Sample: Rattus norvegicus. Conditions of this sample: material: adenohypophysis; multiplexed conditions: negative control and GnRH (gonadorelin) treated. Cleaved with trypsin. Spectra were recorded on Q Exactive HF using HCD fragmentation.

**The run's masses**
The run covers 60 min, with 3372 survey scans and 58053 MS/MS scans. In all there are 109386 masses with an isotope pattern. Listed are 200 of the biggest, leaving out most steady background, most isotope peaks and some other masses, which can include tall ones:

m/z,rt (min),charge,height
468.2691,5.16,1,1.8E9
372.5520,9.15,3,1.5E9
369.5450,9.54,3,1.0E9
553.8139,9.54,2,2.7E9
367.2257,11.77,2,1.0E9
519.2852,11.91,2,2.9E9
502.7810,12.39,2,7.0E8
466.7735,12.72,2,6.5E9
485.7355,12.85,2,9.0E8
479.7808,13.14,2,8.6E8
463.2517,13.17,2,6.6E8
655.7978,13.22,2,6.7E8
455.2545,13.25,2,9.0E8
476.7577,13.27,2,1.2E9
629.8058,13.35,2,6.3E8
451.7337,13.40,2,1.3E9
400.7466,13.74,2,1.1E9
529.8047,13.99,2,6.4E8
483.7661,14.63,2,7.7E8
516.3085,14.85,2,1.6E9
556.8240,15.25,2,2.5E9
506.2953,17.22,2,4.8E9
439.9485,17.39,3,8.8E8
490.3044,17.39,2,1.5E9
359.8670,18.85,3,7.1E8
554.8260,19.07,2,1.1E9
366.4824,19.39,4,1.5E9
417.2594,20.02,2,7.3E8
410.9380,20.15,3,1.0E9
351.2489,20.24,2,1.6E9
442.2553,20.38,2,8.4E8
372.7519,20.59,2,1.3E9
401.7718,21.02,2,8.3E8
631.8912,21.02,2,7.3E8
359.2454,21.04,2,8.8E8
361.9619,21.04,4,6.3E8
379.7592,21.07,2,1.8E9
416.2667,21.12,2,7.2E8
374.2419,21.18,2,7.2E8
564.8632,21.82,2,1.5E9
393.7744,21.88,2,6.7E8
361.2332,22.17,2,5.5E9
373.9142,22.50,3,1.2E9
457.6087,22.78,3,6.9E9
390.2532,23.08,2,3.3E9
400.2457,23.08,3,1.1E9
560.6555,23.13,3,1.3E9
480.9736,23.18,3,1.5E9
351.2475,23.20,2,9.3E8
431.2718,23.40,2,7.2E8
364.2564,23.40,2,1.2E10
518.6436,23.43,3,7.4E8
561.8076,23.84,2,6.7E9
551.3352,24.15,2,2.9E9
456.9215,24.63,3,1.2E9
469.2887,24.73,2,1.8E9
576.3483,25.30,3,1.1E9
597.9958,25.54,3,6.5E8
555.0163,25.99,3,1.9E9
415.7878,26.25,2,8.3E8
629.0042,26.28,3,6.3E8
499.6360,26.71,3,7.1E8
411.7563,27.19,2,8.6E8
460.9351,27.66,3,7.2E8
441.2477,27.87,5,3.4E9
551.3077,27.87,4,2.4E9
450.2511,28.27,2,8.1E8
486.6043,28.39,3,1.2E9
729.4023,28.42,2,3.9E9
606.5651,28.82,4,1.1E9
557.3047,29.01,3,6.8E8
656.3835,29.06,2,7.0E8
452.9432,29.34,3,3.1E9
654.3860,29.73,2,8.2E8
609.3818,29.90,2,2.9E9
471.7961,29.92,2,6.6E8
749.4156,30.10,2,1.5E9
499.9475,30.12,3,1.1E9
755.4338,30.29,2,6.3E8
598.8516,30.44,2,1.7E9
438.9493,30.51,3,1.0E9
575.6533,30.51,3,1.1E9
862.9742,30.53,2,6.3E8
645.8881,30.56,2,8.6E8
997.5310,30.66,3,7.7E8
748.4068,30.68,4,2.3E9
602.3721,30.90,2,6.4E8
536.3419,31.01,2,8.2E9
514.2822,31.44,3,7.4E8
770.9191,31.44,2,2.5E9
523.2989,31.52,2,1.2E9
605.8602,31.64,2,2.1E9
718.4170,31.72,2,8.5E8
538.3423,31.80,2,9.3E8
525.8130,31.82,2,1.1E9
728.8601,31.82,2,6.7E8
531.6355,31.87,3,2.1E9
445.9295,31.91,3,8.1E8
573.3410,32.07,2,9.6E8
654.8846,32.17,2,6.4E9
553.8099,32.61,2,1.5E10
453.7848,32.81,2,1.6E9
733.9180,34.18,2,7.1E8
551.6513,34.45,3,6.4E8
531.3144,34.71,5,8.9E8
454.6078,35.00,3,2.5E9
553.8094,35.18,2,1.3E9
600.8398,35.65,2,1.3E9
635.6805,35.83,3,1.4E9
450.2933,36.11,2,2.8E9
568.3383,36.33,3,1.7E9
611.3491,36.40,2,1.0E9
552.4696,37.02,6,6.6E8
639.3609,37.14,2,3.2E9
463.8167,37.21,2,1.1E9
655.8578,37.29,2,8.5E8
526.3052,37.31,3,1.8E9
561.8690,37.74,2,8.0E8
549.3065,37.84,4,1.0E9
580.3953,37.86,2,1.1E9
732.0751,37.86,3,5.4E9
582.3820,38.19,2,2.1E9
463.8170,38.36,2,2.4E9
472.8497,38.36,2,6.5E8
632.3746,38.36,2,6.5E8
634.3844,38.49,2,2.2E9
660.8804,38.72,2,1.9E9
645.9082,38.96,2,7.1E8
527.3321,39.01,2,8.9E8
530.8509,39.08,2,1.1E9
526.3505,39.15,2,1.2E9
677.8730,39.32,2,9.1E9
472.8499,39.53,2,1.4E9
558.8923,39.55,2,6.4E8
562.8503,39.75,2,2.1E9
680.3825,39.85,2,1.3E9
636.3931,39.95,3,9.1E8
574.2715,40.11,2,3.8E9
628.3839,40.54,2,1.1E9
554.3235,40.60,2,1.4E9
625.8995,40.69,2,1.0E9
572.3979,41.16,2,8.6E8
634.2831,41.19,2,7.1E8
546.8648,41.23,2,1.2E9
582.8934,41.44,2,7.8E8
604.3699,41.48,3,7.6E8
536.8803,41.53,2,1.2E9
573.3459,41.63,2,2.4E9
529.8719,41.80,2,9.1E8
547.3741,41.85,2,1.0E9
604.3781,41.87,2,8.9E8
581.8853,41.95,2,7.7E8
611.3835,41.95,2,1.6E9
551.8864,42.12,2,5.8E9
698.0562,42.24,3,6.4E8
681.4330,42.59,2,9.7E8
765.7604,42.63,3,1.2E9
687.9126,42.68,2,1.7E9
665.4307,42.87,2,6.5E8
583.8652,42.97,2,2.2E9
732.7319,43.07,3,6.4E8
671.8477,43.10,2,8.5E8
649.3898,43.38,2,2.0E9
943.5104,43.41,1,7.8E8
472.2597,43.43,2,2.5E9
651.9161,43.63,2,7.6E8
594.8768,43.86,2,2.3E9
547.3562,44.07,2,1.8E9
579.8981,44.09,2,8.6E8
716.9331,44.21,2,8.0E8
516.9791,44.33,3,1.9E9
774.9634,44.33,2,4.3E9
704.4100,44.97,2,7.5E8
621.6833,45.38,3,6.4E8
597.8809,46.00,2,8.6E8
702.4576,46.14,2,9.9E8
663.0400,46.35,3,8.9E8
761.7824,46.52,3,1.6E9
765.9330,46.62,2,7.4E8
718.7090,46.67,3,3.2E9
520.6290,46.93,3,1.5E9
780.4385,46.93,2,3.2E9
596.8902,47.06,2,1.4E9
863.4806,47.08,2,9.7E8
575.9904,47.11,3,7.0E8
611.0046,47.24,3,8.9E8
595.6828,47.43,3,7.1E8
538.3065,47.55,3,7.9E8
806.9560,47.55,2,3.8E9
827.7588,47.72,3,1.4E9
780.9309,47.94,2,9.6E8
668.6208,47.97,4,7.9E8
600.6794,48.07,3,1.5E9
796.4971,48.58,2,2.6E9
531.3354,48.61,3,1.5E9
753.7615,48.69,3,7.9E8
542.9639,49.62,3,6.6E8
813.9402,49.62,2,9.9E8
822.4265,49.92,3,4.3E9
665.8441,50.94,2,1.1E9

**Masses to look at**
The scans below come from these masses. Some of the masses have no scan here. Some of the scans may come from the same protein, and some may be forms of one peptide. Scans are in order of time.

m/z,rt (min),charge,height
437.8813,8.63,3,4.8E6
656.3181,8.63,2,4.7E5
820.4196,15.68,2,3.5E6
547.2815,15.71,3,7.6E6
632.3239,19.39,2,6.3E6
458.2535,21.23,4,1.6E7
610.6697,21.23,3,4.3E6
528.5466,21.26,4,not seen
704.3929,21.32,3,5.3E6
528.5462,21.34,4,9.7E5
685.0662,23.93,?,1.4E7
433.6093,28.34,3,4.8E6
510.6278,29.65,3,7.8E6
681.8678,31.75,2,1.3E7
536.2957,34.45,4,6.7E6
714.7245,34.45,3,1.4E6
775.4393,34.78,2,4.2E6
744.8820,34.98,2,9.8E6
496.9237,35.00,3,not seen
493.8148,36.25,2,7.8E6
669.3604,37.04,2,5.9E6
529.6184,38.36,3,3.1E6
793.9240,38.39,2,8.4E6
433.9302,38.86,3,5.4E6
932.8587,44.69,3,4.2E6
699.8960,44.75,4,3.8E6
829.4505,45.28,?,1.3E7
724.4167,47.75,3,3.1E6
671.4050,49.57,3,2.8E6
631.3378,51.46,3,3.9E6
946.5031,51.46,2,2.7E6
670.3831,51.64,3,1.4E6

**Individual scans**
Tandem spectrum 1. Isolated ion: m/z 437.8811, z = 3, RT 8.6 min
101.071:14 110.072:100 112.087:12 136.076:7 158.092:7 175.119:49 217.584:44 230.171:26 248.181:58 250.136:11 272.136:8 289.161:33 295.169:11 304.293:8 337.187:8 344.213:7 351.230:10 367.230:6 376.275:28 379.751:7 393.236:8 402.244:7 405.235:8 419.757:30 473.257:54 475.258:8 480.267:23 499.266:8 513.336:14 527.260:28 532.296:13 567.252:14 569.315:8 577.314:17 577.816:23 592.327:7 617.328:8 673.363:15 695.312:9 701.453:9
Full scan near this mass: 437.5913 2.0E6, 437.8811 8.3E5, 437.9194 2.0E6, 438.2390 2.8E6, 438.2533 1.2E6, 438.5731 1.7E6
Candidates, best first:
* [TMT6plex]-YSHQYDNR | near certain
Protein: Zinc finger FYVE domain-containing protein 1 (Zfyve1, D4A3T4)
What each peak is: immonium Q 101.071; immonium H 110.072; immonium R-NH3 112.087; immonium Y 136.076; y1-NH3 158.092; y1 175.119; intact tag 230.171; y2-NH3 272.136; y2 289.161; b1 393.236; b2 480.267; y4 567.252; b3 617.328; y5 695.312

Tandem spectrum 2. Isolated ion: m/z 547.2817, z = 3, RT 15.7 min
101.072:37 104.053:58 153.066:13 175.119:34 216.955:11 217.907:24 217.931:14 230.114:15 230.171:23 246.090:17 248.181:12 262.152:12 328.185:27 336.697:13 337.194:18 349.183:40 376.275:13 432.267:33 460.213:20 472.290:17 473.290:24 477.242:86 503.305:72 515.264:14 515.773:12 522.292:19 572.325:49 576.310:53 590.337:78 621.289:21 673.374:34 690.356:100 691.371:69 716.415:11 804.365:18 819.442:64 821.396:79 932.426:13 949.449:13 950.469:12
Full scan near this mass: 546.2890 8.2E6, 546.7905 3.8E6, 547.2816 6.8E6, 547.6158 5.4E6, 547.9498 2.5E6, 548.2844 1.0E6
Candidates, best first:
* [TMT6plex]-TTASTQMNVQSSR | near certain
Protein: Kinesin-like protein KIF21A (Kif21a, D3ZCG2)
What each peak is: immonium Q 101.072; immonium M 104.053; y1 175.119; internal TQ 230.114; intact tag 230.171; internal MN 246.090; y2 262.152; y3 349.183; b2 432.267; y4-NH3 460.213; y4 477.242; b3 503.305; b4-H2O 572.325; y5 576.310; b4 590.337; b5-H2O 673.374; y6 690.356; y7-NH3 804.365; b6 819.442; y7 821.396; y8-NH3 932.426; y8 949.449

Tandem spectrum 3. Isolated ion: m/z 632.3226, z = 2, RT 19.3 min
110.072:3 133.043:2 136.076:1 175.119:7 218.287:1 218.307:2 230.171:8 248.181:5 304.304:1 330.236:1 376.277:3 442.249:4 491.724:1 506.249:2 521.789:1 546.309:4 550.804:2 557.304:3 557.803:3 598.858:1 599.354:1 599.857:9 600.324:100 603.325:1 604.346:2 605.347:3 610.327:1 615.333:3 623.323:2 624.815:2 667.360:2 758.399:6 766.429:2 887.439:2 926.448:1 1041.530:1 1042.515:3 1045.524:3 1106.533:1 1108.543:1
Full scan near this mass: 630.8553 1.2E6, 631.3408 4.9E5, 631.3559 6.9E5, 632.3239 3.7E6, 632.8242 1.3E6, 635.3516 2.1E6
Candidates, best first:
* [TMT6plex]-M[Oxidation]EPQVC[Carbamidomethyl]VR | very likely
Protein: Vacuolar ATPase assembly protein VMA22 (Ccdc115, F7FFC1)
What each peak is: immonium C(cam) 133.043; y1 175.119; intact tag 230.171; b2-CH4SO 442.249; b2 506.249; precursor-CH4SO++ 600.324; precursor-H2O++ 623.323; b4-CH4SO 667.360; y6 758.399; b5-CH4SO 766.429; y7 887.439

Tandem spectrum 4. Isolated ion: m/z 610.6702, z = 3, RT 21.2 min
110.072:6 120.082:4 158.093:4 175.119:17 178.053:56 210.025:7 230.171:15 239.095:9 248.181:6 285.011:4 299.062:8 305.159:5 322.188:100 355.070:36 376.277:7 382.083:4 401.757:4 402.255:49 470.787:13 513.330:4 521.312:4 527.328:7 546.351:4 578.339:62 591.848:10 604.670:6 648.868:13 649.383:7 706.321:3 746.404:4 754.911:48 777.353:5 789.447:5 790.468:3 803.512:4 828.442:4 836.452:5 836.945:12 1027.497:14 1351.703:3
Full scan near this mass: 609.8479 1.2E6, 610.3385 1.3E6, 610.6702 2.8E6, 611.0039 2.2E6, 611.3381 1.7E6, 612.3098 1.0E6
Candidates, best first:
* [TMT6plex]-TK[TMT6plex]DHLENPDFR | near certain
Protein: 1-phosphatidylinositol 4,5-bisphosphate phosphodiesterase gamma-2 (Plcg2, P24135)
What each peak is: immonium H 110.072; immonium F 120.082; y1-NH3 158.093; y1 175.119; intact tag 230.171; y2-NH3 305.159; y2 322.188; b3++ 402.255; b4++ 470.787; b5++ 527.328; b6++ 591.848; precursor-H2O+++ 604.670; b7++ 648.868; b9-NH3++ 746.404; b9++ 754.911; y6 777.353; b3 803.512; b10++ 828.442; y8 1027.497

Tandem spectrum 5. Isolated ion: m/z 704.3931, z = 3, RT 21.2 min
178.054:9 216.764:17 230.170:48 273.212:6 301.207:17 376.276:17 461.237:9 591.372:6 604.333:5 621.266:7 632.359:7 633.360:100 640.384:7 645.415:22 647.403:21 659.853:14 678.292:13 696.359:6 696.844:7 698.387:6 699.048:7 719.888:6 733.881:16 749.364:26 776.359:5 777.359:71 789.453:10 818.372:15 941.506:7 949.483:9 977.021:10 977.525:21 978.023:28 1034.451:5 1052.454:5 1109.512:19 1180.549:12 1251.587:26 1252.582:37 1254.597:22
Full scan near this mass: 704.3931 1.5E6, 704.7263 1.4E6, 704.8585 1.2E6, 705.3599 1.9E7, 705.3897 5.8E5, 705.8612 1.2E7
Candidates, best first:
* [TMT6plex]-TEQDDYQK[TMT6plex]PTAK[TMT6plex] | very likely
Protein: Coiled-coil domain-containing protein 80 (Ccdc80, Q6QD51)
What each peak is: intact tag 230.170; y1 376.276; y4 645.415; y7++ 647.403; precursor-H2O+++ 698.387; b8++ 733.881; b5 818.372
Another precursor seems to contribute: [TMT6plex]-AC[Carbamidomethyl]C[Carbamidomethyl]GVPC[Carbamidomethyl]K[TMT6plex] (2+, m/z 705.36): b2 461.237; b3 621.266; y3 633.360; b4 678.292; b5 777.359; y5 789.453; y6 949.483; y7 1109.512

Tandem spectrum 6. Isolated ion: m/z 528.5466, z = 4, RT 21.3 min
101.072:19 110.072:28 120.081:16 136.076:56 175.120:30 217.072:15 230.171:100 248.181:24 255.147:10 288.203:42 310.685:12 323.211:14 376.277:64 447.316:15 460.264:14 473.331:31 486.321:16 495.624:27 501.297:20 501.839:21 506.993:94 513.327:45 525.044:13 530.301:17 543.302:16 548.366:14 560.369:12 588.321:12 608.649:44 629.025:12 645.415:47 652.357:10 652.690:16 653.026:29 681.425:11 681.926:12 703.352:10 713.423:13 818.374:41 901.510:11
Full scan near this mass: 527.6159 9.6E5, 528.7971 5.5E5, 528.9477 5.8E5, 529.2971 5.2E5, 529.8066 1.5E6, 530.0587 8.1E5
The same neutral mass as scan 5, in a different charge state and at about the same time. The peaks in common include scan 5's b5, y1 and y4.
Candidates, best first:
* [TMT6plex]-TEQDDYQK[TMT6plex]PTAK[TMT6plex] | near certain
Protein: Coiled-coil domain-containing protein 80 (Ccdc80, Q6QD51)
What each peak is: immonium Q 101.072; immonium Y 136.076; intact tag 230.171; y4++ 323.211; y1 376.277; y2 447.316; b2 460.264; y5++ 501.839; y3 548.366; b3 588.321; y4 645.415; b4 703.352; b5 818.374

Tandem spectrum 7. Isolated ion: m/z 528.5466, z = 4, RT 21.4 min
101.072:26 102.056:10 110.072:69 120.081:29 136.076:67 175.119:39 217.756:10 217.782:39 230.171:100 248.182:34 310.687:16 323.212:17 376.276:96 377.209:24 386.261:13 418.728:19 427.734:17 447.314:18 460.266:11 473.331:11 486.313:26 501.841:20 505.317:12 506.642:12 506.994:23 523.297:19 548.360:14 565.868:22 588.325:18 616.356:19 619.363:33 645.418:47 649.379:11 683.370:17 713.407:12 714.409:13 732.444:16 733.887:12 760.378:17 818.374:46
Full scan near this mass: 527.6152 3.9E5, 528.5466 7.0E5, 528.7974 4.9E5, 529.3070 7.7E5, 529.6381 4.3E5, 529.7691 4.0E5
The same precursor as scan 6 and at about the same time. Shared peaks include scan 6's b3, b5, y1, y2, y3, y4, y4++ and y5++.
Candidates, best first:
* [TMT6plex]-TEQDDYQK[TMT6plex]PTAK[TMT6plex] | near certain
Protein: Coiled-coil domain-containing protein 80 (Ccdc80, Q6QD51)
What each peak is: immonium Q 101.072; immonium E 102.056; immonium Y 136.076; intact tag 230.171; y4++ 323.212; y1 376.276; y2 447.314; b2 460.266; y5++ 501.841; y3 548.360; y6++ 565.868; b3 588.325; y4 645.418; b8++ 733.887; b5 818.374

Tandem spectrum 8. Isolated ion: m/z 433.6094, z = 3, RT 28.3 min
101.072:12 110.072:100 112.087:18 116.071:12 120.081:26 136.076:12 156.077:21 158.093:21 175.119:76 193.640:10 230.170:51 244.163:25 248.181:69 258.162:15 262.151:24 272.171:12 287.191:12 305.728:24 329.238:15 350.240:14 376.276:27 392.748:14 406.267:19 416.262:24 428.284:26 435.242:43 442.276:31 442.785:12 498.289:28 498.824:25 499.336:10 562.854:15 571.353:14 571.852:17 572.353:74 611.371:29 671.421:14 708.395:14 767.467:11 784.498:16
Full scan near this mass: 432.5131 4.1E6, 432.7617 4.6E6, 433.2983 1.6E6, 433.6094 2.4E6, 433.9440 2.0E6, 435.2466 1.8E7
Candidates, best first:
* [TMT6plex]-RELVGVLQR | near certain
Protein: Phospholysine phosphohistidine inorganic pyrophosphate phosphatase (Lhpp, Q5I0D5)
What each peak is: immonium Q 101.072; immonium R-NH3 112.087; y1-NH3 158.093; y1 175.119; b1++ 193.640; intact tag 230.170; b2++ 258.162; b5++ 392.748; y3 416.262; b2-NH3 498.289; b7++ 498.824; b8++ 562.854; y5 572.353; b3-NH3 611.371; y6 671.421; b5-NH3 767.467

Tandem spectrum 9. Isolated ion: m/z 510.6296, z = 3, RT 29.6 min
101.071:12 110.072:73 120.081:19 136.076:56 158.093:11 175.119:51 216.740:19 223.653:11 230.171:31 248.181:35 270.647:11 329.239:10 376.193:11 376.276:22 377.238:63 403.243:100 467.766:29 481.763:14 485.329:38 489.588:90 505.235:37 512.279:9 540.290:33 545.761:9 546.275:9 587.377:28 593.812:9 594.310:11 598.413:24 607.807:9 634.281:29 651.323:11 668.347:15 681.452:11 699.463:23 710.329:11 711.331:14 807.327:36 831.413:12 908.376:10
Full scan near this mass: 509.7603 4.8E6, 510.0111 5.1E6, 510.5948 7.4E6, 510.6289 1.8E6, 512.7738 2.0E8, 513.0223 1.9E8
Candidates, best first:
* [TMT6plex]-VVGITYQHIDR | near certain
Protein: Eukaryotic translation initiation factor 3 subunit K (Eif3k, A0A8I6AIB7)
What each peak is: immonium Q 101.071; immonium H 110.072; immonium Y 136.076; y1-NH3 158.093; y1 175.119; intact tag 230.171; y4++ 270.647; b1 329.239; b3 485.329; y4 540.290; b4 598.413; y5-NH3 651.323; y5 668.347; b5-H2O 681.452; b5 699.463; y6 831.413

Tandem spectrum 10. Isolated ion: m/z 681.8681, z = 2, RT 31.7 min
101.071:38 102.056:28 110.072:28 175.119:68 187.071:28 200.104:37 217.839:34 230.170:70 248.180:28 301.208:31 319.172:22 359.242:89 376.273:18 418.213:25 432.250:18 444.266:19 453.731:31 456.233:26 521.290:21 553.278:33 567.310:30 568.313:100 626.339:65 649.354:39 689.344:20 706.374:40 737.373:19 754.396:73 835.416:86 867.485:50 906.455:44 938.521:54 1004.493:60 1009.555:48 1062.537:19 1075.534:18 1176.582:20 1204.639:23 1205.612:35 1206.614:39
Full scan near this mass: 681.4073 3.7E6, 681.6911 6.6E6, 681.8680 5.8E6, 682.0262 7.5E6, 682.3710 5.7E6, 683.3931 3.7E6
Candidates, best first:
* [TMT6plex]-AMQETVDALR | near certain
Protein: Kinesin-like protein KIF21A (Kif21a, D3ZCG2)
What each peak is: immonium Q 101.071; immonium E 102.056; y1 175.119; intact tag 230.170; b1 301.208; y3 359.242; b2 432.250; b4 689.344; b7 1004.493; y9 1062.537; b8 1075.534
Another precursor seems to contribute: [TMT6plex]-FGSQGEAQAAIQGLHGSR (3+, m/z 681.69): y3 319.172; y4 456.233; b3 521.290; y6 626.339; b4 649.354; b5 706.374; y7 754.396; b6 835.416; y8 867.485; b7 906.455; y9 938.521; y10 1009.555; b10 1176.582

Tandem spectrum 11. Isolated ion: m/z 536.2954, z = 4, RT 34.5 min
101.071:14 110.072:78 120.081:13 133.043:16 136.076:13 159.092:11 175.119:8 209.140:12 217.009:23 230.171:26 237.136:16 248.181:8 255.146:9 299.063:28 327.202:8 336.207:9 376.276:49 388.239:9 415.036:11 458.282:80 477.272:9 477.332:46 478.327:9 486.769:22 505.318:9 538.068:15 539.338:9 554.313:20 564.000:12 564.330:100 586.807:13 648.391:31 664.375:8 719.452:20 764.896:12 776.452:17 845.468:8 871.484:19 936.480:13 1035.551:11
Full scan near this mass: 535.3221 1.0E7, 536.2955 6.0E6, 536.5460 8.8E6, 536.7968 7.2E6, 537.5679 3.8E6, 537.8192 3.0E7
Candidates, best first:
* [TMT6plex]-ASFLQC[Carbamidomethyl]VHVAEGHTK[TMT6plex] | near certain
Protein: Kinesin-like protein KIF21A (Kif21a, D3ZCG2)
What each peak is: immonium Q 101.071; immonium H 110.072; immonium F 120.081; immonium C(cam) 133.043; internal VH-CO 209.140; intact tag 230.171; internal VH 237.136; y4-H2O++ 327.202; y4++ 336.207; y1 376.276; b2 388.239; y7-NH3++ 477.272; y2 477.332; y8++ 554.313; b8++ 586.807; b4 648.391; b12++ 764.896; b5 776.452; y6 871.484; b6 936.480; b7 1035.551

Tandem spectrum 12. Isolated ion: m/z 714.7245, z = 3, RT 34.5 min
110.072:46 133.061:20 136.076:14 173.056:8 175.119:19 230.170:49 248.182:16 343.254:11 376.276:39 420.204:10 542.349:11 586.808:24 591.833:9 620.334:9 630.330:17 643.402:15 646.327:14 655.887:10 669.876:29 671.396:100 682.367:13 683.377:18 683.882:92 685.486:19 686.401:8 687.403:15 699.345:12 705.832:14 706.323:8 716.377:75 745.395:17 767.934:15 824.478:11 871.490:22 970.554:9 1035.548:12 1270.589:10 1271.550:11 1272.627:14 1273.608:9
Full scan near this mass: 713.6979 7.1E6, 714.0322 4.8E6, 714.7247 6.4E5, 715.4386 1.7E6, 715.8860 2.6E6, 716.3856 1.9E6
The same neutral mass as scan 11, at another charge and at about the same time. The peaks in common include scan 11's b7, b8++, y1 and y6.
Candidates, best first:
* [TMT6plex]-ASFLQC[Carbamidomethyl]VHVAEGHTK[TMT6plex] | very likely
Protein: Kinesin-like protein KIF21A (Kif21a, D3ZCG2)
What each peak is: immonium H 110.072; intact tag 230.170; y1 376.276; b8++ 586.808; y4 671.396; y6 871.490; y7 970.554; b7 1035.548

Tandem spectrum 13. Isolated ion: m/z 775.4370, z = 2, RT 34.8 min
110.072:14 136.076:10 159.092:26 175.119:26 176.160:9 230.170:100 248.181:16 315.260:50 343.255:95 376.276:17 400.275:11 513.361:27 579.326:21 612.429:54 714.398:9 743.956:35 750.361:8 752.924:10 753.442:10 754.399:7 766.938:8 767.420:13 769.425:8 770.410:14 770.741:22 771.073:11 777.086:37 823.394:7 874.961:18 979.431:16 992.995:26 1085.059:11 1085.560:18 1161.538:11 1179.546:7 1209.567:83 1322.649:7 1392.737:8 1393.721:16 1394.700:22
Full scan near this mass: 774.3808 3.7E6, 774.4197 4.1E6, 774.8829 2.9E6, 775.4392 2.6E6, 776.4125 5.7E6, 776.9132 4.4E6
Candidates, best first:
* [TMT6plex]-LQQDVTEMK[TMT6plex] | likely
Protein: Kinesin-like protein KIF21A (Kif21a, D3ZCG2), if the peptide is right
What each peak is: intact tag 230.170; a1 315.260; b1 343.255; y1 376.276; b4 714.398; precursor-NH3++ 766.938

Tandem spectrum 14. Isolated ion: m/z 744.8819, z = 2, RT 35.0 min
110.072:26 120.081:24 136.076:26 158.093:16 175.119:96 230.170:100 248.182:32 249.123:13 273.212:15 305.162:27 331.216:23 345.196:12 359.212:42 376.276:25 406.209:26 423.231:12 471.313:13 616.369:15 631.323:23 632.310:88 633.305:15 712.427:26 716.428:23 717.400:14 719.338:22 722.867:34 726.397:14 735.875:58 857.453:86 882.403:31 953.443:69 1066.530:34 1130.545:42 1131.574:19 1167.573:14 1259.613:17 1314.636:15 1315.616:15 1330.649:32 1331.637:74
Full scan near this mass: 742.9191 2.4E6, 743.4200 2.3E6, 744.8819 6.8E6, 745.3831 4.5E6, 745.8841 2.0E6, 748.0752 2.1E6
Candidates, best first:
* [TMT6plex]-EGTDSYAITFR | near certain
Protein: 1-phosphatidylinositol 4,5-bisphosphate phosphodiesterase gamma-2 (Plcg2, P24135)
What each peak is: immonium F 120.081; immonium Y 136.076; y1-NH3 158.093; y1 175.119; intact tag 230.170; internal TF 249.123; y2-NH3 305.162; a1 331.216; b1 359.212; y3-NH3 406.209; y3 423.231; b4 632.310; b5 719.338; precursor-H2O++ 735.875; y7 857.453; b6 882.403; b7 953.443; b8 1066.530; y10 1130.545; b9 1167.573; b10 1314.636

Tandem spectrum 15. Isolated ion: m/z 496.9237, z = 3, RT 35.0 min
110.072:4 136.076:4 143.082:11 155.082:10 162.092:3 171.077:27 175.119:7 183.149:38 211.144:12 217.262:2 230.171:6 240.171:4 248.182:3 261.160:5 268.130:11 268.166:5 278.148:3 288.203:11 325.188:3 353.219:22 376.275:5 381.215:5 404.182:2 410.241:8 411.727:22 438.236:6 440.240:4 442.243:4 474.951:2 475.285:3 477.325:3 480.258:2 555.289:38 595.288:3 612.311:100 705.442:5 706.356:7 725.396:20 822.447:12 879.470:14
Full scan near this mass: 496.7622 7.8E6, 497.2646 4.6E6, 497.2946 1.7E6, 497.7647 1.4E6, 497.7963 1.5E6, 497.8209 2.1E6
Candidates, best first:
* [TMT6plex]-EGTDSYAITFR | toss-up
Protein: 1-phosphatidylinositol 4,5-bisphosphate phosphodiesterase gamma-2 (Plcg2, P24135), if the peptide is right
What each peak is: immonium Y 136.076; y1 175.119; intact tag 230.171

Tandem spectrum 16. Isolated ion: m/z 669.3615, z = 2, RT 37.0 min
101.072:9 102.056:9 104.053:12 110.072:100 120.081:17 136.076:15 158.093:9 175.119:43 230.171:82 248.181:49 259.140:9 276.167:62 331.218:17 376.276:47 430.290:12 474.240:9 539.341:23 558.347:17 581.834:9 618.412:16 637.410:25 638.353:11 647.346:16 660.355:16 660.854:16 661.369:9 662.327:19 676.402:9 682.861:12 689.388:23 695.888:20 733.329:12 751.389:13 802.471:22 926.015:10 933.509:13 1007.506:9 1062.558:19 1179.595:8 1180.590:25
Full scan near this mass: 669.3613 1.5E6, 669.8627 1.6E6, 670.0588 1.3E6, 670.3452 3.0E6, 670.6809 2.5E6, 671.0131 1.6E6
Candidates, best first:
* [TMT6plex]-TVQMIMETR | near certain
Protein: 1-phosphatidylinositol 4,5-bisphosphate phosphodiesterase gamma-2 (Plcg2, P24135)
What each peak is: immonium Q 101.072; immonium E 102.056; immonium M 104.053; y1-NH3 158.093; y1 175.119; intact tag 230.171; y2-NH3 259.140; y2 276.167; b1 331.218; b2 430.290; b3 558.347; precursor-H2O++ 660.355; precursor-NH3++ 660.854; b4 689.388; b5 802.471; b6 933.509; y8 1007.506; b7 1062.558

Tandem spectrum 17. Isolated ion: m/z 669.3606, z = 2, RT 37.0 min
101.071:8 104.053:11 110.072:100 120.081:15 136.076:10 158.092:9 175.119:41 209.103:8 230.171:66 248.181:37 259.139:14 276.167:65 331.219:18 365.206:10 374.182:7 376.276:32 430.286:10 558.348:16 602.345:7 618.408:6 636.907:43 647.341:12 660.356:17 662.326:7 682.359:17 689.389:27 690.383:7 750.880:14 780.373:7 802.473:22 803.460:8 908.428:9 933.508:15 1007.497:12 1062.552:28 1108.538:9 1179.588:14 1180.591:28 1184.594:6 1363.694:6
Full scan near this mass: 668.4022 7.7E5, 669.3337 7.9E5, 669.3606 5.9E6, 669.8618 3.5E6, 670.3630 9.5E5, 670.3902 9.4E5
The same precursor as scan 16 and at about the same time. Shared peaks include that scan's b3, b4, b5, b6, b7, y1, y2 and y8.
Candidates, best first:
* [TMT6plex]-TVQMIMETR | near certain
Protein: 1-phosphatidylinositol 4,5-bisphosphate phosphodiesterase gamma-2 (Plcg2, P24135)
What each peak is: immonium Q 101.071; immonium M 104.053; y1-NH3 158.092; y1 175.119; intact tag 230.171; y2-NH3 259.139; y2 276.167; b1 331.219; b2 430.286; b3 558.348; precursor-H2O++ 660.356; b4 689.389; y6 780.373; b5 802.473; y7 908.428; b6 933.508; y8 1007.497; b7 1062.552

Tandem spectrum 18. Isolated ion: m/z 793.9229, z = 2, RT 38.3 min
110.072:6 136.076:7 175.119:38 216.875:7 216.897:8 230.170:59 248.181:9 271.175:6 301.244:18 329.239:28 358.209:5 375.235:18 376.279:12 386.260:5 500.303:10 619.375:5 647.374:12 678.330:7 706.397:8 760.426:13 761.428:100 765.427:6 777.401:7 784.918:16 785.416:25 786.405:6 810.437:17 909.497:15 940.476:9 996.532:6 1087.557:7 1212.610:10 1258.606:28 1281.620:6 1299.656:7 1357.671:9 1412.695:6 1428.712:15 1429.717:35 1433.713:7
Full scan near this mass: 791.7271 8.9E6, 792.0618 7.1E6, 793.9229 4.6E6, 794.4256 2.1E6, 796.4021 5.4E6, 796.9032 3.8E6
Candidates, best first:
* [TMT6plex]-VGNFYVSSESIR | near certain
Protein: Phosphoinositide-3-kinase adaptor protein 1 (Pik3ap1, F1M784)
What each peak is: immonium Y 136.076; y1 175.119; intact tag 230.170; y2-NH3 271.175; a1 301.244; b1 329.239; y3-NH3 358.209; y3 375.235; b2 386.260; b3 500.303; a4 619.375; b4 647.374; y7 777.401; precursor-H2O++ 784.918; precursor-NH3++ 785.416; b5 810.437; b6 909.497; y8 940.476; b7 996.532; y9 1087.557; b9 1212.610; y11 1258.606; b10-H2O 1281.620; b10 1299.656

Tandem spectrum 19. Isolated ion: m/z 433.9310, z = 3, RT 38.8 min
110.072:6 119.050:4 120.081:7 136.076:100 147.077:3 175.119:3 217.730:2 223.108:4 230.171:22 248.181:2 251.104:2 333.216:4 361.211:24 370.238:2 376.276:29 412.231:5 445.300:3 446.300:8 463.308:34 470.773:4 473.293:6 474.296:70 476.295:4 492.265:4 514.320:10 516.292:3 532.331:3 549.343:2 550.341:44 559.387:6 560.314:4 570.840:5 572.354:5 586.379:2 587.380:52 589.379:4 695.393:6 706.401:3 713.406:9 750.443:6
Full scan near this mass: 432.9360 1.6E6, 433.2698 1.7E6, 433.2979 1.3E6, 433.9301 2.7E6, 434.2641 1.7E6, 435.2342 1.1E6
Candidates, best first:
* [TMT6plex]-MLIYSSK[TMT6plex] | toss-up
* [TMT6plex]-MLLYSSK[TMT6plex] | toss-up
Protein: Golgi reassembly-stacking protein 2 (Gorasp2, Q9R064) (or a close relative)
What each peak is for the first candidate: immonium Y 136.076; internal YS-CO 223.108; intact tag 230.171; internal YS 251.104; a1 333.216; b1 361.211; y1 376.276; y2-H2O 445.300; a2 446.300; y2 463.308; b2 474.296; y3-H2O 532.331; y3 550.341; a3 559.387; b3 587.380; y4-H2O 695.393; y4 713.406; b4 750.443

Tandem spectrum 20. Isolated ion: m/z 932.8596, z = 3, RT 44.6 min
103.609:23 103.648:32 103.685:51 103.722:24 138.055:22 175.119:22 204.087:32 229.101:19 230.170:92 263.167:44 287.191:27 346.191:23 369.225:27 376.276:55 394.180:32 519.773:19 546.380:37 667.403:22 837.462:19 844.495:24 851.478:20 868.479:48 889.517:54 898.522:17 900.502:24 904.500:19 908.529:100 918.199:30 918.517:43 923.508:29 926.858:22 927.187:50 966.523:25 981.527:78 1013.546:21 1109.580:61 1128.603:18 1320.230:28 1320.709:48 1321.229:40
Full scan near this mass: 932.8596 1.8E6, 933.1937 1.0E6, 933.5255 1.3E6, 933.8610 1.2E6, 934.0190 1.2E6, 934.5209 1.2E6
Candidates, best first:
* [TMT6plex]-GPGPTQVDGAPVVTGTPVGILERPPR | toss-up
Protein: Phosphoinositide-3-kinase adaptor protein 1 (Pik3ap1, F1M784), if the peptide is right
What each peak is: y1 175.119; intact tag 230.170; y4++ 263.167; b1 287.191; y3 369.225; y25+++ 837.462; y16++ 844.495; y18++ 908.529; precursor-H2O+++ 926.858; precursor-NH3+++ 927.187; b8 981.527; b10 1109.580

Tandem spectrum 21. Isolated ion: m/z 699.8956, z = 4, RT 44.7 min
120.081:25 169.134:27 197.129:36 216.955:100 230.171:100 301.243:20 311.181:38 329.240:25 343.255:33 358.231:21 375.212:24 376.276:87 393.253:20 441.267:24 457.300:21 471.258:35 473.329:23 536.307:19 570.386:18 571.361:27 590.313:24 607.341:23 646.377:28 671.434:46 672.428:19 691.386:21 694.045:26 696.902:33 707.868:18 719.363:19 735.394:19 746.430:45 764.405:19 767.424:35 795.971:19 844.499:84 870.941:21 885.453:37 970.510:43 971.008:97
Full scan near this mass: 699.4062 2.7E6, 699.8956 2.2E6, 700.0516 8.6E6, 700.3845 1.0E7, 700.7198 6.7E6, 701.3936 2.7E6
Candidates, best first:
* [TMT6plex]-GPGPTQVDGAPVVTGTPVGILERPPR | very likely
Protein: Phosphoinositide-3-kinase adaptor protein 1 (Pik3ap1, F1M784)
What each peak is: intact tag 230.171; b3 441.267; y12++ 646.377; y13++ 696.902; y14++ 746.430; b6 767.424; y15++ 795.971; y16++ 844.499

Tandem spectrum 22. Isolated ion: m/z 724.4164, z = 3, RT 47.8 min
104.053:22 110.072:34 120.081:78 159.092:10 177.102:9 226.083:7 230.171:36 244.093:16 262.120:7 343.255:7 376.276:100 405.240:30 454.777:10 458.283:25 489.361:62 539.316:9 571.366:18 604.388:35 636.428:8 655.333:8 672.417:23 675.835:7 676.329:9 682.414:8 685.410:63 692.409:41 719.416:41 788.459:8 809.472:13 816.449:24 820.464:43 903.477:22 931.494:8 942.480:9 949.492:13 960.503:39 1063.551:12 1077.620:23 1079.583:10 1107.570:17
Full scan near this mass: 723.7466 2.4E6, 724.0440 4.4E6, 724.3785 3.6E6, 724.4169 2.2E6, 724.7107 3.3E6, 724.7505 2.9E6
Candidates, best first:
* [TMT6plex]-TEIVHVWPGTDAFLK[TMT6plex] | near certain
Protein: Zinc finger FYVE domain-containing protein 1 (Zfyve1, D4A3T4)
What each peak is: immonium H 110.072; immonium F 120.081; immonium W 159.092; intact tag 230.171; y1 376.276; b5++ 405.240; b6++ 454.777; y2 489.361; y8++ 539.316; y3 636.428; b4 672.417; b5 809.472; y8 1077.620

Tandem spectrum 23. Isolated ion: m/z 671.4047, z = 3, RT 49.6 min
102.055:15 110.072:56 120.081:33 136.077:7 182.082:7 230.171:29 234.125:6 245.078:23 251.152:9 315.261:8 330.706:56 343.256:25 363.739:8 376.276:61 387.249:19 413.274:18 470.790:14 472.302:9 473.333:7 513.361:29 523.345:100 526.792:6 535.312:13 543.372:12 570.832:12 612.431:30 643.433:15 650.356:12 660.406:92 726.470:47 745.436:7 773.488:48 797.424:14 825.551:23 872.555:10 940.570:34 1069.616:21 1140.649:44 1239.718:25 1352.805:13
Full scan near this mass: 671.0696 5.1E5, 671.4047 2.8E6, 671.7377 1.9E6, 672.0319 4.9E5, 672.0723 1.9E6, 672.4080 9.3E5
Candidates, best first:
* [TMT6plex]-LGIVNVDEAVLHFK[TMT6plex] | near certain
Protein: Phosphoinositide-3-kinase adaptor protein 1 (Pik3ap1, F1M784)
What each peak is: immonium E 102.055; immonium H 110.072; immonium F 120.081; intact tag 230.171; internal DE 245.078; internal LH 251.152; a1 315.261; y3++ 330.706; b1 343.256; y1 376.276; y4++ 387.249; y6++ 472.302; b3 513.361; y2 523.345; b4 612.431; y3 660.406; b5 726.470; b12++ 745.436; y4 773.488; b6 825.551; y5 872.555; b7 940.570; b8 1069.616; b9 1140.649; b10 1239.718; b11 1352.805

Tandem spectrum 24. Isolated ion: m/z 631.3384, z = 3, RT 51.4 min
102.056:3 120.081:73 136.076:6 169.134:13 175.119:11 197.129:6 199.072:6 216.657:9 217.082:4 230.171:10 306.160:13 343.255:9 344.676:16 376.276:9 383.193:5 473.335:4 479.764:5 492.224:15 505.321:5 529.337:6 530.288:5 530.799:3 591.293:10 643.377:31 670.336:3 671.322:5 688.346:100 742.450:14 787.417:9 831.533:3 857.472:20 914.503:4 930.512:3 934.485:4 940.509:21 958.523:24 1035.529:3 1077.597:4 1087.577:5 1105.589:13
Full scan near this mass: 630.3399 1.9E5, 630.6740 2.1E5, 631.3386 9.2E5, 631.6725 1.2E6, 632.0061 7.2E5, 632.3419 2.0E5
Candidates, best first:
* [TMT6plex]-LWNVDTFVPVGEMR | near certain
Protein: Kinesin-like protein KIF21A (Kif21a, D3ZCG2)
What each peak is: immonium E 102.056; immonium F 120.081; internal VP-CO 169.134; y1 175.119; internal VP 197.129; internal DT-H2O 199.072; internal DT 217.082; intact tag 230.171; y2 306.160; b1 343.255; y6++ 344.676; internal PVGE 383.193; y4 492.224; b2 529.337; y5 591.293; b3 643.377; y6-H2O 670.336; y6-NH3 671.322; y6 688.346; b4 742.450; y7 787.417; b5 857.472; y8 934.485; b6-H2O 940.509; b6 958.523; y9 1035.529; a7 1077.597; b7-H2O 1087.577; b7 1105.589

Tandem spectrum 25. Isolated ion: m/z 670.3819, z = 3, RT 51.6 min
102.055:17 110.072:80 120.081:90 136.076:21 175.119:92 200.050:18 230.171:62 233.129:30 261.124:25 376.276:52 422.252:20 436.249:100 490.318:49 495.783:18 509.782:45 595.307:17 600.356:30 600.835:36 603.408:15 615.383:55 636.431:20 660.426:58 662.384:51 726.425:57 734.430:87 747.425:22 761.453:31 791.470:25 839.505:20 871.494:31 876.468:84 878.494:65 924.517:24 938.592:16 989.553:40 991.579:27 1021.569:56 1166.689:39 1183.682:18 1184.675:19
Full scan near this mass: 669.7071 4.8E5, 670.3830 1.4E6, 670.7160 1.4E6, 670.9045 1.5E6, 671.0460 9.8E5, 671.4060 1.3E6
Candidates, best first:
* [TMT6plex]-YLLDHFLSMGINK[TMT6plex] | near certain
Protein: Kinesin-like protein KIF21A (Kif21a, D3ZCG2)
What each peak is: immonium H 110.072; immonium F 120.081; immonium Y 136.076; intact tag 230.171; y1 376.276; b5++ 436.249; y2 490.318; b6++ 509.782; b8-H2O++ 600.835; y3 603.408; y4 660.426; b4 734.430; y5 791.470; b5 871.494; y6 878.494; y7 991.579

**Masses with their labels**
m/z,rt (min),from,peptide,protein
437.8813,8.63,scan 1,[TMT6plex]-YSHQYDNR,Zfyve1
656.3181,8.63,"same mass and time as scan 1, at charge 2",[TMT6plex]-YSHQYDNR,Zfyve1
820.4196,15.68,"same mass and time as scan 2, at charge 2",[TMT6plex]-TTASTQMNVQSSR,Kif21a
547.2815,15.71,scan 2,[TMT6plex]-TTASTQMNVQSSR,Kif21a
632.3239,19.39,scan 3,[TMT6plex]-M[Oxidation]EPQVC[Carbamidomethyl]VR,Ccdc115
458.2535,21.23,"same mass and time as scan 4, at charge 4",[TMT6plex]-TK[TMT6plex]DHLENPDFR,Plcg2
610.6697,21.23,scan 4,[TMT6plex]-TK[TMT6plex]DHLENPDFR,Plcg2
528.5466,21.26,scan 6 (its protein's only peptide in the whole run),[TMT6plex]-TEQDDYQK[TMT6plex]PTAK[TMT6plex],Ccdc80 (rests on one peptide)
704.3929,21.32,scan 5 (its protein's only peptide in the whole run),[TMT6plex]-TEQDDYQK[TMT6plex]PTAK[TMT6plex],Ccdc80 (rests on one peptide)
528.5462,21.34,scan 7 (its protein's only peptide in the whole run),[TMT6plex]-TEQDDYQK[TMT6plex]PTAK[TMT6plex],Ccdc80 (rests on one peptide)
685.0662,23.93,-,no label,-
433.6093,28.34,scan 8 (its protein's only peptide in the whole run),[TMT6plex]-RELVGVLQR,Lhpp (rests on one peptide)
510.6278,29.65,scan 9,[TMT6plex]-VVGITYQHIDR,Eif3k
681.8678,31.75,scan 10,[TMT6plex]-AMQETVDALR,Kif21a
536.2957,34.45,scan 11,[TMT6plex]-ASFLQC[Carbamidomethyl]VHVAEGHTK[TMT6plex],Kif21a
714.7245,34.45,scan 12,[TMT6plex]-ASFLQC[Carbamidomethyl]VHVAEGHTK[TMT6plex],Kif21a
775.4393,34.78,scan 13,[TMT6plex]-LQQDVTEMK[TMT6plex] (uncertain),"Kif21a, if the peptide is right"
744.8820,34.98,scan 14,[TMT6plex]-EGTDSYAITFR,Plcg2
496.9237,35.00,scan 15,[TMT6plex]-EGTDSYAITFR (uncertain),"Plcg2, if the peptide is right"
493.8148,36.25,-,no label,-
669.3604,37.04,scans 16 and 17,[TMT6plex]-TVQMIMETR,Plcg2
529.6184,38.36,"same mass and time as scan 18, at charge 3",[TMT6plex]-VGNFYVSSESIR,Pik3ap1
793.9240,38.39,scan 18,[TMT6plex]-VGNFYVSSESIR,Pik3ap1
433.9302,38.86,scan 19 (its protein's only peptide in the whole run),[TMT6plex]-MLIYSSK[TMT6plex] (I or L uncertain),Gorasp2 (or a close relative) (rests on one peptide)
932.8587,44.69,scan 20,[TMT6plex]-GPGPTQVDGAPVVTGTPVGILERPPR (uncertain),"Pik3ap1, if the peptide is right"
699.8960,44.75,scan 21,[TMT6plex]-GPGPTQVDGAPVVTGTPVGILERPPR,Pik3ap1
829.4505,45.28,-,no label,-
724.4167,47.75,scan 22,[TMT6plex]-TEIVHVWPGTDAFLK[TMT6plex],Zfyve1
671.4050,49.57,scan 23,[TMT6plex]-LGIVNVDEAVLHFK[TMT6plex],Pik3ap1
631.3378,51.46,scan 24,[TMT6plex]-LWNVDTFVPVGEMR,Kif21a
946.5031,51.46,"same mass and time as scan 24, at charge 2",[TMT6plex]-LWNVDTFVPVGEMR,Kif21a
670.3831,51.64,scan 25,[TMT6plex]-YLLDHFLSMGINK[TMT6plex],Kif21a

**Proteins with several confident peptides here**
- Scans 1 and 22: 2 peptides of Zinc finger FYVE domain-containing protein 1 (Zfyve1, D4A3T4). These scans cover residues 461-468 and 537-551 of its 777 residues.
- Scans 2, 10, 11, 12, 24 and 25: 5 peptides of Kinesin-like protein KIF21A (Kif21a, D3ZCG2). These scans cover residues 213-225, 441-450, 1041-1053, 1332-1346 and 1608-1621 of its 1672 residues. Scan 13 may belong here too.
- Scans 4, 14, 16 and 17: 3 peptides of 1-phosphatidylinositol 4,5-bisphosphate phosphodiesterase gamma-2 (Plcg2, P24135). These scans cover residues 42-50, 675-685 and 943-953 of its 1265 residues. Scan 15 may belong here too.
- Scans 18, 21 and 23: 3 peptides of Phosphoinositide-3-kinase adaptor protein 1 (Pik3ap1, F1M784). These scans cover residues 566-577, 617-630 and 759-784 of its 812 residues. Scan 20 may belong here too.